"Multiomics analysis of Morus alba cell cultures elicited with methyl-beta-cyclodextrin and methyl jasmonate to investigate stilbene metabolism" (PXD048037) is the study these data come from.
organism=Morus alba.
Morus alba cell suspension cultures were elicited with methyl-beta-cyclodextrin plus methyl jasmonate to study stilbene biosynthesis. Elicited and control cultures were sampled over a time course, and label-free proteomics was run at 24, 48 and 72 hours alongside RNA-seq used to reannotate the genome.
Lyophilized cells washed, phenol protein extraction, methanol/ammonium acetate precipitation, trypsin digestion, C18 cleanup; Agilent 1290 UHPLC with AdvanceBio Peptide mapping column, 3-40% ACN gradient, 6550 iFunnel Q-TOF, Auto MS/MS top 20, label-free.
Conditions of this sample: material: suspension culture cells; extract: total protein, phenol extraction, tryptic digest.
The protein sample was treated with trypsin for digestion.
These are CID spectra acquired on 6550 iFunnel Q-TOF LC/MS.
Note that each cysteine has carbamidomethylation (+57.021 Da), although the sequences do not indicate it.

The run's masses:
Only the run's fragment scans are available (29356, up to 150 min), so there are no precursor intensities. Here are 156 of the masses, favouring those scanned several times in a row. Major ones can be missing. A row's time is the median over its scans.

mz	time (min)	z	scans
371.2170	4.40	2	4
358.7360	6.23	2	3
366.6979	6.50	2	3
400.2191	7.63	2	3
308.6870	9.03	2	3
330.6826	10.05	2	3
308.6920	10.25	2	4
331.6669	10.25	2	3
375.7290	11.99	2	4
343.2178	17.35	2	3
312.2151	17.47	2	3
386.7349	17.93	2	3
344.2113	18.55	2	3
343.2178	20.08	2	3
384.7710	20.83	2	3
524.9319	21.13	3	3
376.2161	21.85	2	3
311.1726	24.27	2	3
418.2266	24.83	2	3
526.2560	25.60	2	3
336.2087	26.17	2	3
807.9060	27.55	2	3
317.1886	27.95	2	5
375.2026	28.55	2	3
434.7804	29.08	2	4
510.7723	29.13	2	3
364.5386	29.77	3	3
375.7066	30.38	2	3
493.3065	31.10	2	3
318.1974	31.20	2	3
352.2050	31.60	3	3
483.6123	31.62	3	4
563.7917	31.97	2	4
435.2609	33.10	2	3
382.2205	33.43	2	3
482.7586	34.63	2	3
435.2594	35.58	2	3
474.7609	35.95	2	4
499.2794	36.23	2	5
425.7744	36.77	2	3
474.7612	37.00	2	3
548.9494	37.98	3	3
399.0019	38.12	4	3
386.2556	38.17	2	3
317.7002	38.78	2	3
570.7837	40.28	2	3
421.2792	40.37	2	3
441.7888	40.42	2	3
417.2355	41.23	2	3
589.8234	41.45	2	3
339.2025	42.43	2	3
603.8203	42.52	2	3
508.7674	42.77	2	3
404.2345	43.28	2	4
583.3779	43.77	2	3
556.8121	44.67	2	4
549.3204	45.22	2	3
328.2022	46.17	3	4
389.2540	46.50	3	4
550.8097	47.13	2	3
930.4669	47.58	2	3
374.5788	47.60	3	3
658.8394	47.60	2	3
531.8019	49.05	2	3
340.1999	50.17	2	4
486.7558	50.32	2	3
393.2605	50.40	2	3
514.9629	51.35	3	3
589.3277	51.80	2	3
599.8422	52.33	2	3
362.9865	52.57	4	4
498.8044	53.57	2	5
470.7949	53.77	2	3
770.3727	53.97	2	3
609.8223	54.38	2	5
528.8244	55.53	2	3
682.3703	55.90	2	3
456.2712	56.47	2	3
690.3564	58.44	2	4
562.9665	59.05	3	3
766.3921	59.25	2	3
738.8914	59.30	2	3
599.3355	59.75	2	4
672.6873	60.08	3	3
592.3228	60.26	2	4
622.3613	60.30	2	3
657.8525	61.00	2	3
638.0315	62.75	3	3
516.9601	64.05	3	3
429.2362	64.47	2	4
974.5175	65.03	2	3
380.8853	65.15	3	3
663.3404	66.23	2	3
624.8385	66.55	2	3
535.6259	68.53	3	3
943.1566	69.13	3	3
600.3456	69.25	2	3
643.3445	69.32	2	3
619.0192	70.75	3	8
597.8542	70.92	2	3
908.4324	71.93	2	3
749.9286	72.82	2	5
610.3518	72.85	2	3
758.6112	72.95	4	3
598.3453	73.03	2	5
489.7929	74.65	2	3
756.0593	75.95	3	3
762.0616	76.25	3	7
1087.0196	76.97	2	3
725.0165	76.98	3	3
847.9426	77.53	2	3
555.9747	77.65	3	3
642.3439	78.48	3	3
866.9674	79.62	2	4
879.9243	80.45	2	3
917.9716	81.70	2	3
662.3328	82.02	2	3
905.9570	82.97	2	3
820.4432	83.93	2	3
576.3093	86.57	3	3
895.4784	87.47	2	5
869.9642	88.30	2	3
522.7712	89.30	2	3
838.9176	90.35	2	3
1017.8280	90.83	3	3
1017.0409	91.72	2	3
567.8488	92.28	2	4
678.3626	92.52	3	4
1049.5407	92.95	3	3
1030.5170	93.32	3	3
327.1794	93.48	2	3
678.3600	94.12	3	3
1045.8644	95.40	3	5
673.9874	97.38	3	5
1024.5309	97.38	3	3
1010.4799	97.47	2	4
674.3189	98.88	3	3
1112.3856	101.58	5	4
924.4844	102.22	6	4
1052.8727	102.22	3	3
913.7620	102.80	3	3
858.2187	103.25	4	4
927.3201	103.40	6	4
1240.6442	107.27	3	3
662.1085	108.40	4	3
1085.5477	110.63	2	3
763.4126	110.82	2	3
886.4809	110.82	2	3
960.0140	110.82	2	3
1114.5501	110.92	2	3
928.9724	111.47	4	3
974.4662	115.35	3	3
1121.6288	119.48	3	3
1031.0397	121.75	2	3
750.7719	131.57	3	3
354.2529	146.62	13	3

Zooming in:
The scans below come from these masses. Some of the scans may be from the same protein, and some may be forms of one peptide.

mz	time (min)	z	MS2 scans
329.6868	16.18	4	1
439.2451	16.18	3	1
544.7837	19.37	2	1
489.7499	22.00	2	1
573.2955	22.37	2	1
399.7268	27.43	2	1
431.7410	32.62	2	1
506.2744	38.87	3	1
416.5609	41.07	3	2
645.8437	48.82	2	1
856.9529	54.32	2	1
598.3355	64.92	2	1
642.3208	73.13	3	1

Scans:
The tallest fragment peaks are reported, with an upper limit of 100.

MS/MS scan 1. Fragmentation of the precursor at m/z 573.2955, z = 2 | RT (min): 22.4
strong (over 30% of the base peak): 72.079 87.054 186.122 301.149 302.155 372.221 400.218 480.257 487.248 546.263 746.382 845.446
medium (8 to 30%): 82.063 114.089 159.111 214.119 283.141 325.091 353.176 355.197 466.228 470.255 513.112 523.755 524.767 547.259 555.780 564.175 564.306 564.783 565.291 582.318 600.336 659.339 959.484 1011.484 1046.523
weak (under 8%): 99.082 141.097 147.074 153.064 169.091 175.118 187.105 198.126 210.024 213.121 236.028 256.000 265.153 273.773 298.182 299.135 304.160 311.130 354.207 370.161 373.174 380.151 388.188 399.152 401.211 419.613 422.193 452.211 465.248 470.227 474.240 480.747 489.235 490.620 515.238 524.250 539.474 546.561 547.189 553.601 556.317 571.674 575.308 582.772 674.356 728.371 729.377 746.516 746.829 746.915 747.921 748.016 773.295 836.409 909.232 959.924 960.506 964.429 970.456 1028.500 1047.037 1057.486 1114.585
Explained peaks: 175.118 (y1) | 304.160 (y2) | 489.235 (y4) | 546.263 (y5) | 659.339 (y6) | 746.382 (y7) | 845.446 (y8) | 959.484 (y9) | 480.257 (y9^2) | 1046.523 (y10) | 523.755 (y10^2) | 187.105 (b2) | 301.149 (b3) | 400.218 (b4) | 487.248 (b5) | 600.336 (b6) | 728.371 (y7-H2O) | 1028.500 (y10-H2O) | 283.141 (b3-H2O) | 470.227 (b5-NH3) | 582.318 (b6-H2O) | 159.111 (a2) | 372.221 (a4) | 564.783 (prec-NH3^2) | 186.122 (internal-NV-CO) | 214.119 (internal-NV) | 72.079 (imm(V)) | 87.054 (imm(N))
Candidates, best first:
1. VSNVSLGANER: good

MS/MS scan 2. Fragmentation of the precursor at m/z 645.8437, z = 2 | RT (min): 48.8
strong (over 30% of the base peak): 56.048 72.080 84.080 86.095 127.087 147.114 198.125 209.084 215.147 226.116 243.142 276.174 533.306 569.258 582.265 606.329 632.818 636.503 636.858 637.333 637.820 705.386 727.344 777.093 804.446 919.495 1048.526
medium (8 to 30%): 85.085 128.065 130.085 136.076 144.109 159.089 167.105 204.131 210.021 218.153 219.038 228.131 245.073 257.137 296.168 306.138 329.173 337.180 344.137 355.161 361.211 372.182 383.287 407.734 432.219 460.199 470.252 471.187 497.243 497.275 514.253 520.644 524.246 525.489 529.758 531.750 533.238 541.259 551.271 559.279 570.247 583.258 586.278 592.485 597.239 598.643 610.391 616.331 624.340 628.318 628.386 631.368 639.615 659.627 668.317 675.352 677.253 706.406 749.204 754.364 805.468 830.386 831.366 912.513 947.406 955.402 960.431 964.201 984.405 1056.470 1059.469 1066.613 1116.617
Explained peaks: 147.114 (y1) | 218.153 (y2) | 606.329 (y6) | 705.386 (y7) | 804.446 (y8) | 919.495 (y9) | 1048.526 (y10) | 243.142 (b2) | 372.182 (b3) | 586.278 (b5) | 960.431 (b9) | 130.085 (y1-NH3) | 551.271 (y11-H2O^2) | 226.116 (b2-NH3) | 355.161 (b3-NH3) | 569.258 (b5-NH3) | 668.317 (b6-NH3) | 754.364 (b7-H2O) | 144.109 (a1) | 215.147 (a2) | 637.333 (prec-NH3^2) | 72.080 (imm(V)) | 84.080 (imm(K-NH3)) | 86.095 (imm(L/I))
Candidates, best first:
1. K[Carbamyl]AEDVVSGMLAK: good

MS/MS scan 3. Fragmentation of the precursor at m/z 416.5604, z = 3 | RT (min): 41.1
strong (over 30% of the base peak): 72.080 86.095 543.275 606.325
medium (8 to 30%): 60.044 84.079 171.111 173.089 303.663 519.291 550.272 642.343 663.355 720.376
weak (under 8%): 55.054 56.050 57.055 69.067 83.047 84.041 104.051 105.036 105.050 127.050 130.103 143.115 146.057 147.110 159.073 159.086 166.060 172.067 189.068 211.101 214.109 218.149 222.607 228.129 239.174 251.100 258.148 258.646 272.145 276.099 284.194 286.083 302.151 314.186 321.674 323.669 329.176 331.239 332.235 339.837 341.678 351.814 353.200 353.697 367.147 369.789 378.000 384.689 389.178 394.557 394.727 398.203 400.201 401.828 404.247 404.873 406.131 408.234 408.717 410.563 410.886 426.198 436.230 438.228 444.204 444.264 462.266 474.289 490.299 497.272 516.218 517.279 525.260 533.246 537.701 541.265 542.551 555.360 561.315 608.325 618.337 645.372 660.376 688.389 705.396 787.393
Compared with scan 2, this peptide measures about 43.01 Da lighter. Shared peaks include scan 2's y2, y6 and y7. Moved by the same mass: that scan's b3 to 329.176, b5 to 543.275.
Explained peaks: 218.149 (y2) | 331.239 (y3) | 462.266 (y4) | 519.291 (y5) | 606.325 (y6) | 303.663 (y6^2) | 705.396 (y7) | 353.200 (y7^2) | 329.176 (b3) | 444.204 (b4) | 222.607 (b4^2) | 543.275 (b5) | 272.145 (b5^2) | 642.343 (b6) | 321.674 (b6^2) | 444.264 (y4-H2O) | 426.198 (b4-H2O) | 525.260 (b5-H2O) | 410.563 (prec-H2O^3) | 410.886 (prec-NH3^3) | 189.068 (internal-GM) | 276.099 (internal-SGM) | 302.151 (internal-GML) | 60.044 (imm(S)) | 72.080 (imm(V)) | 84.079 (imm(K-NH3)) | 86.095 (imm(L/I)) | 104.051 (imm(M))
Candidates, best first:
1. KAEDVVSGMLAK: firm

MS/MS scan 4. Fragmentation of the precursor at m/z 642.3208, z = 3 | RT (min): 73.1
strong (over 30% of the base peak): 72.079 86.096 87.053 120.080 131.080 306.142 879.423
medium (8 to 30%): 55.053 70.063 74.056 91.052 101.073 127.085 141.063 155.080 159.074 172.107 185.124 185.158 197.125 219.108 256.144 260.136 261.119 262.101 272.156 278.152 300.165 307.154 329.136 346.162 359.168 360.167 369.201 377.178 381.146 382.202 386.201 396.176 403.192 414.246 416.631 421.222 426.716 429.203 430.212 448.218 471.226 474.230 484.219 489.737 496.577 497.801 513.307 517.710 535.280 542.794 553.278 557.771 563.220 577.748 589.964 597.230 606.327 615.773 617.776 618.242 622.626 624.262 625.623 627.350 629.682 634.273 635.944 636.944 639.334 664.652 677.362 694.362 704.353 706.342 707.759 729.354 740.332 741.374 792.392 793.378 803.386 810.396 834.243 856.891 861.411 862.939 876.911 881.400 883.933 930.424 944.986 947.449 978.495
Explained peaks: 278.152 (y2) | 606.327 (y6) | 677.362 (y7) | 792.392 (y8) | 879.423 (y9) | 978.495 (y10) | 639.334 (y12^2) | 810.396 (y16^2) | 883.933 (y17^2) | 159.074 (b2) | 306.142 (b3) | 377.178 (b4) | 448.218 (b5) | 947.449 (b9) | 474.230 (b9^2) | 861.411 (y9-H2O) | 141.063 (b2-H2O) | 359.168 (b4-H2O) | 430.212 (b5-H2O) | 930.424 (b9-NH3) | 881.400 (b18-NH3^2) | 131.080 (a2) | 72.079 (imm(V)) | 86.096 (imm(L/I)) | 120.080 (imm(F))
Candidates, best first:
1. SAFAAAEQK[Carbamyl]VSDAGSAIMK: good

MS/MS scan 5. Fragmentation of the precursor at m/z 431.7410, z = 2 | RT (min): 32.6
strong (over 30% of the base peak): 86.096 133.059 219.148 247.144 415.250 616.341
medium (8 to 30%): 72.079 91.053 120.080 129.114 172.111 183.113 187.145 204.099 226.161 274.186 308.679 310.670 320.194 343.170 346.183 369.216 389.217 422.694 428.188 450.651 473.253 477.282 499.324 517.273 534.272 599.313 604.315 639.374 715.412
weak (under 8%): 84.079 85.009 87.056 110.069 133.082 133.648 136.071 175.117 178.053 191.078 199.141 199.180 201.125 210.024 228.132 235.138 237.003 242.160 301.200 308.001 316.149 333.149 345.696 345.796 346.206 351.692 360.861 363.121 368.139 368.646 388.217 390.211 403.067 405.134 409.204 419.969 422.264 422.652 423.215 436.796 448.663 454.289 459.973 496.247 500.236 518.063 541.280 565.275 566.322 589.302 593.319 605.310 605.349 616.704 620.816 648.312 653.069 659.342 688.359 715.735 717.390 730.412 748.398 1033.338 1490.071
Explained peaks: 175.117 (y1) | 274.186 (y2) | 389.217 (y3) | 517.273 (y4) | 616.341 (y5) | 308.679 (y5^2) | 715.412 (y6) | 247.144 (b2) | 346.206 (b3) | 589.302 (b5) | 688.359 (b6) | 599.313 (y5-NH3) | 219.148 (a2) | 228.132 (internal-VQ) | 72.079 (imm(V)) | 120.080 (imm(F)) | 129.114 (imm(R))
Candidates, best first:
1. FVVQDVR: firm

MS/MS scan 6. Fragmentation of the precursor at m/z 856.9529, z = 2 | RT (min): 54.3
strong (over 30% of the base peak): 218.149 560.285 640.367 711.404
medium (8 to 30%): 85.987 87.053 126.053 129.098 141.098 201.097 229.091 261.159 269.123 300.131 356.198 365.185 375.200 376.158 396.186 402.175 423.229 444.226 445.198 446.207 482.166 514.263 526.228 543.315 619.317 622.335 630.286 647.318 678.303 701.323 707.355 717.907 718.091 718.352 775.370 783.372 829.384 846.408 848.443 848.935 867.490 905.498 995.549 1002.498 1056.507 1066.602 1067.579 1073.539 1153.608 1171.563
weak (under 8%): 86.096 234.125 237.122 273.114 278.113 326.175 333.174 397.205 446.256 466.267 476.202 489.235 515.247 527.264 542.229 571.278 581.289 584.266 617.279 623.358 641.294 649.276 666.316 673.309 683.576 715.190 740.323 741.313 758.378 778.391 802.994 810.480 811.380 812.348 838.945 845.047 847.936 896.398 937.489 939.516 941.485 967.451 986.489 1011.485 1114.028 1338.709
Explained peaks: 218.149 (y2) | 333.174 (y3) | 446.256 (y4) | 543.315 (y5) | 640.367 (y6) | 711.404 (y7) | 810.480 (y8) | 867.490 (y9) | 995.549 (y11) | 1066.602 (y12) | 1153.608 (y13) | 1338.709 (y15) | 261.159 (b2) | 375.200 (b3) | 560.285 (b5) | 647.318 (b6) | 718.352 (b7) | 775.370 (b8) | 846.408 (b9) | 1002.498 (b11) | 1073.539 (b12) | 630.286 (b6-NH3) | 701.323 (b7-NH3) | 829.384 (b9-NH3) | 1056.507 (b12-NH3) | 619.317 (a6) | 847.936 (prec-H2O^2) | 848.443 (prec-NH3^2) | 201.097 (internal-NN-CO) | 229.091 (internal-NN) | 300.131 (internal-NNA) | 376.158 (internal-FNN) | 397.205 (internal-PLDA) | 86.096 (imm(L/I))
Candidates, best first:
1. LFNNASAGAGVAPPLDAK: firm

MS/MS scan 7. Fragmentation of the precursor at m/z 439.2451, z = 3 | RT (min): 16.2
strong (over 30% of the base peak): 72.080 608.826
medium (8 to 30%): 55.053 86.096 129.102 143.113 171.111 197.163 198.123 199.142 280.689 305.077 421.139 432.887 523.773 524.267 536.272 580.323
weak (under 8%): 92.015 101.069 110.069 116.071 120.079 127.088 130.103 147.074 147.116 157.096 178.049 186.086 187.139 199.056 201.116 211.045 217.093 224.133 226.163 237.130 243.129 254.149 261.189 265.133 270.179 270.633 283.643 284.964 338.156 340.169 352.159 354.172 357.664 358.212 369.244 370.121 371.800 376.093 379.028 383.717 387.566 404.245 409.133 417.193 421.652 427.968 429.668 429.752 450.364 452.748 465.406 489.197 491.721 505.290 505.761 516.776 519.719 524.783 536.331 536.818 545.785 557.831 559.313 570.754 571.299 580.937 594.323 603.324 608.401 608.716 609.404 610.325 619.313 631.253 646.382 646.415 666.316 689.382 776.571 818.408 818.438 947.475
Explained peaks: 689.382 (y5) | 818.438 (y6) | 947.475 (y7) | 523.773 (y8^2) | 580.323 (y9^2) | 608.826 (y10^2) | 157.096 (b2) | 270.179 (b3) | 369.244 (b4) | 129.102 (a2) | 72.080 (imm(V)) | 86.096 (imm(L/I))
Candidates, best first:
1. VGIVEEEEKRK: firm

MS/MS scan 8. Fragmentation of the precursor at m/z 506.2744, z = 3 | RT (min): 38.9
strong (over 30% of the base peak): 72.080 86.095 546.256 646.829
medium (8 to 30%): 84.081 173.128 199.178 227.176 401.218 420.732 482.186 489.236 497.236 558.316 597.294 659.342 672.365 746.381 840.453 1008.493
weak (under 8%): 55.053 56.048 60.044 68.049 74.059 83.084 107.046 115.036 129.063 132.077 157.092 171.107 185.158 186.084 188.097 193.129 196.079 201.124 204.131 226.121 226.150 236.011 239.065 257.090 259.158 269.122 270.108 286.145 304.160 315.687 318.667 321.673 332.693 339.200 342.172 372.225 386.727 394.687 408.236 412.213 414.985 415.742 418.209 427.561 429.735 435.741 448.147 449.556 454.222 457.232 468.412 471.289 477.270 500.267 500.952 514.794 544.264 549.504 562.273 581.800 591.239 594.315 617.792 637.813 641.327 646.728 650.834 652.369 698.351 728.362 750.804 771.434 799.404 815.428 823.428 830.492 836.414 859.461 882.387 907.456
Against scan 1, this peptide measures about 371.22 Da heavier. The peaks in common include scan 1's y2, y4, y5, y6 and y7. Shifted by that mass: scan 1's b2 to 558.316 (b5 here), b3 to 672.365 (b6 here), b4 to 771.434 (b7 here).
Explained peaks: 304.160 (y2) | 418.209 (y3) | 489.236 (y4) | 546.256 (y5) | 659.342 (y6) | 746.381 (y7) | 201.124 (b2) | 372.225 (b3) | 471.289 (b4) | 558.316 (b5) | 672.365 (b6) | 771.434 (b7) | 429.735 (b8^2) | 514.794 (b10^2) | 641.327 (y6-H2O) | 728.362 (y7-H2O) | 840.453 (b8-H2O) | 420.732 (b8-H2O^2) | 477.270 (b9-H2O^2) | 74.059 (a1) | 173.128 (a2) | 500.267 (prec-H2O^3) | 60.044 (imm(S)) | 72.080 (imm(V)) | 86.095 (imm(L/I))
Candidates, best first:
1. TVK[Carbamyl]VSNVSLGANER: fair
2. [Carbamyl]-TVKVSNVSLGANER: speculative
Localization is not certain.

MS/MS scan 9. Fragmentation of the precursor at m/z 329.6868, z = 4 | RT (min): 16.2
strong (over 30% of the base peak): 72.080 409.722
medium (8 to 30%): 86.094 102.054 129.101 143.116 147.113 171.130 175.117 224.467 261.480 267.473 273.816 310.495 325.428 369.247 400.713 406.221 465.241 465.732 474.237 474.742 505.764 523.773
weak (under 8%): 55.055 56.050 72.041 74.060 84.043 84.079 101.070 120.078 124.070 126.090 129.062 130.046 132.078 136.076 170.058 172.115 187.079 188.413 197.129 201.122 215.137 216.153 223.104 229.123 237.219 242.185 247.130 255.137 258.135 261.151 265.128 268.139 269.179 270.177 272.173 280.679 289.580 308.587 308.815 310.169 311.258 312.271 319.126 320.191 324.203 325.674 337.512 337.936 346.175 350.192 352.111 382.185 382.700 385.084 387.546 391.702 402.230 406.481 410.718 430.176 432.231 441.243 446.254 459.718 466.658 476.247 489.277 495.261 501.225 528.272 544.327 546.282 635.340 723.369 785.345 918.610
The same neutral mass as scan 7, in a different charge state and at about the same time. The peaks in common include that scan's b3, b4 and y8^2.
Explained peaks: 147.113 (y1) | 74.060 (y1^2) | 280.679 (y4^2) | 409.722 (y6^2) | 474.237 (y7^2) | 523.773 (y8^2) | 406.221 (y10^3) | 270.177 (b3) | 369.247 (b4) | 400.713 (y6-H2O^2) | 465.241 (y7-H2O^2) | 465.732 (y7-NH3^2) | 129.101 (a2) | 242.185 (a3) | 325.428 (prec-NH3^4) | 72.080 (imm(V)) | 84.043 (imm(E-H2O)) | 86.094 (imm(L/I)) | 102.054 (imm(E))
Candidates, best first:
1. VGIVEEEEKRK: good

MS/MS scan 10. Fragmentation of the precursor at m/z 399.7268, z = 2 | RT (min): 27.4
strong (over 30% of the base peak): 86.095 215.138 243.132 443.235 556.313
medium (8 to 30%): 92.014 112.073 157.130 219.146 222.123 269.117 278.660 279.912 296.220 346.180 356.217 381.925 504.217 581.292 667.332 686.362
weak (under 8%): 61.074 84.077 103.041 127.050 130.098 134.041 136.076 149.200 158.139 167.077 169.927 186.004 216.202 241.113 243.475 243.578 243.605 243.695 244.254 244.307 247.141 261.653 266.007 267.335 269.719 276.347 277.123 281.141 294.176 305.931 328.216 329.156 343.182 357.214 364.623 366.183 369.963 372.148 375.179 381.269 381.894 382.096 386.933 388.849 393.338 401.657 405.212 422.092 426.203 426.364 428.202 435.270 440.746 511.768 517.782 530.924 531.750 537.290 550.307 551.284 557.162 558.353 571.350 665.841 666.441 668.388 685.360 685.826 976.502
Explained peaks: 346.180 (y3) | 443.235 (y4) | 222.123 (y4^2) | 556.313 (y5) | 278.660 (y5^2) | 685.360 (y6) | 343.182 (y6^2) | 243.132 (b2) | 356.217 (b3) | 329.156 (y3-NH3) | 426.203 (y4-NH3) | 215.138 (a2) | 328.216 (a3) | 86.095 (imm(L/I))
Candidates, best first:
1. IEIPNGR: fair

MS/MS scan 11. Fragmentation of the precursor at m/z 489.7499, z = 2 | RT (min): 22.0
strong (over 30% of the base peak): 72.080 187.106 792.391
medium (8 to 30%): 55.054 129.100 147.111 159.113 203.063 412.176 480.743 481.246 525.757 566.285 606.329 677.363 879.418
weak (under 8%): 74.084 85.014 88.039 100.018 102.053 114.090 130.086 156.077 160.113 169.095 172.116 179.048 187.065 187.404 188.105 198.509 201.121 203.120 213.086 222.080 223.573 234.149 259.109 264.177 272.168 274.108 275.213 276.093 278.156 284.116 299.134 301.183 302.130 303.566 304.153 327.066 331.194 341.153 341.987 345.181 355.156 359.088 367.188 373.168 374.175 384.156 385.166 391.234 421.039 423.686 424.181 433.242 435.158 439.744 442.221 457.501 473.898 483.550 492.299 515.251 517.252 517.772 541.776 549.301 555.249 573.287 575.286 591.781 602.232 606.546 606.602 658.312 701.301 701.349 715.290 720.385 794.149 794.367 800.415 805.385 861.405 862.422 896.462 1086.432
Against scan 4, this peptide measures about 946.46 Da lighter. Shared peaks include scan 4's y2, y6, y7, y8 and y9.
Explained peaks: 147.111 (y1) | 278.156 (y2) | 391.234 (y3) | 549.301 (y5) | 606.329 (y6) | 677.363 (y7) | 792.391 (y8) | 879.418 (y9) | 187.106 (b2) | 302.130 (b3) | 373.168 (b4) | 701.349 (b8) | 129.100 (y1-H2O) | 130.086 (y1-NH3) | 861.405 (y9-H2O) | 169.095 (b2-H2O) | 355.156 (b4-H2O) | 412.176 (b5-H2O) | 159.113 (a2) | 480.743 (prec-H2O^2) | 72.080 (imm(V)) | 88.039 (imm(D))
Candidates, best first:
1. VSDAGSAIMK: firm

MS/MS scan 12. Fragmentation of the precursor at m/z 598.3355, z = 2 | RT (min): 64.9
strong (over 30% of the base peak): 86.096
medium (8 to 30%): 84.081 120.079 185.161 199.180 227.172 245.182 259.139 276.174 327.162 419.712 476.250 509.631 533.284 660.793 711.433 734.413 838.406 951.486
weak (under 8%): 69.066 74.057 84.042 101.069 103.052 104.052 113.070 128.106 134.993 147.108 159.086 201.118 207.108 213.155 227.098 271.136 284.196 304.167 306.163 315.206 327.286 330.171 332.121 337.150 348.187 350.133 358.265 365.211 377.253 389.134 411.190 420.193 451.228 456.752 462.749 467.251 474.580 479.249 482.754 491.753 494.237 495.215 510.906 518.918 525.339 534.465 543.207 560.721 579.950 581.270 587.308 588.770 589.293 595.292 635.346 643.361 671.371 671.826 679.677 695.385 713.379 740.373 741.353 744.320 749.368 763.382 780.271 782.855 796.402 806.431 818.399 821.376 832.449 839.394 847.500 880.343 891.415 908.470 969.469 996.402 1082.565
Explained peaks: 245.182 (y2) | 358.265 (y3) | 711.433 (y7) | 259.139 (b2) | 327.162 (b6^2) | 838.406 (b8) | 419.712 (b8^2) | 951.486 (b9) | 476.250 (b9^2) | 227.172 (y2-H2O) | 763.382 (b7-H2O) | 821.376 (b8-NH3) | 411.190 (b8-NH3^2) | 467.251 (b9-H2O^2) | 284.196 (internal-GLI) | 86.096 (imm(L/I)) | 101.069 (imm(Q))
Candidates, best first:
1. SK[Carbamyl]PEPAQGLIL: fair
2. [Carbamyl]-SKPEPAQGLIL: speculative
Localization is not certain.

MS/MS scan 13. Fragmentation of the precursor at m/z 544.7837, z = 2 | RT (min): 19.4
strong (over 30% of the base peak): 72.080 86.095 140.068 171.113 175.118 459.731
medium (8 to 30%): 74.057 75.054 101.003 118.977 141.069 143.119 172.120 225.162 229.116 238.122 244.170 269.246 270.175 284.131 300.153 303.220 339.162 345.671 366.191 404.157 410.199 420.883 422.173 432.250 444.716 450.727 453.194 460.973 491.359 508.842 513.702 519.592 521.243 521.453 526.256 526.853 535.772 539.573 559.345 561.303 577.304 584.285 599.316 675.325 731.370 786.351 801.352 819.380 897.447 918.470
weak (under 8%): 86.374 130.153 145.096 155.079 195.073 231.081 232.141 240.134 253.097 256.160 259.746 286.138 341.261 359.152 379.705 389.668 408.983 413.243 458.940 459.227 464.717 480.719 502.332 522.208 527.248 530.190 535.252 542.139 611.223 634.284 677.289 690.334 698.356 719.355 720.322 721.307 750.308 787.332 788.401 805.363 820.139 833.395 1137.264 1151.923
Explained peaks: 175.118 (y1) | 303.220 (y2) | 432.250 (y3) | 561.303 (y4) | 690.334 (y5) | 345.671 (y5^2) | 819.380 (y6) | 410.199 (y6^2) | 918.470 (y7) | 459.731 (y7^2) | 171.113 (b2) | 786.351 (b7) | 450.727 (y7-H2O^2) | 143.119 (a2) | 535.772 (prec-H2O^2) | 72.080 (imm(V)) | 86.095 (imm(L/I))
Candidates, best first:
1. GIVEEEEKR: firm

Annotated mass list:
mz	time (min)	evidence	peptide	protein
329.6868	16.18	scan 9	VGIVEEEEKRK	Protein vip1 (W9RDT5)
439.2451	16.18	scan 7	VGIVEEEEKRK	Protein vip1 (W9RDT5)
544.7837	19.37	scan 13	GIVEEEEKR	Protein vip1 (W9RDT5)
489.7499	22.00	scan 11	VSDAGSAIMK	Protein vip1 (W9RDT5)
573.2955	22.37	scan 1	VSNVSLGANER	Protein vip1 (W9RDT5)
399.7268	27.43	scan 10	IEIPNGR (uncertain)	Far upstream element-binding protein 2 (W9R3G4), if the peptide is right
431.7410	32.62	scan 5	FVVQDVR	Alanyl-tRNA editing protein AlaX-L (W9R6Z4)
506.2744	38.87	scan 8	TVK[Carbamyl]VSNVSLGANER (site uncertain)	Protein vip1 (W9RDT5)
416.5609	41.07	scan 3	KAEDVVSGMLAK	Protein vip1 (W9RDT5)
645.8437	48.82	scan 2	K[Carbamyl]AEDVVSGMLAK	Protein vip1 (W9RDT5)
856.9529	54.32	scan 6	LFNNASAGAGVAPPLDAK	Far upstream element-binding protein 2 (W9R3G4)
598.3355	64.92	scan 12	SK[Carbamyl]PEPAQGLIL (site uncertain)	Protein vip1 (W9RDT5)
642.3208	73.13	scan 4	SAFAAAEQK[Carbamyl]VSDAGSAIMK	Protein vip1 (W9RDT5)

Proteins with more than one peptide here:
- Scans 1, 2, 3, 4, 7, 8, 9, 11, 12 and 13: 8 peptides of Protein vip1 (L484_017758, W9RDT5, Morus notabilis). These scans cover residues 15-28, 115-126, 194-212, 245-255 and 281-291 of its 291 residues.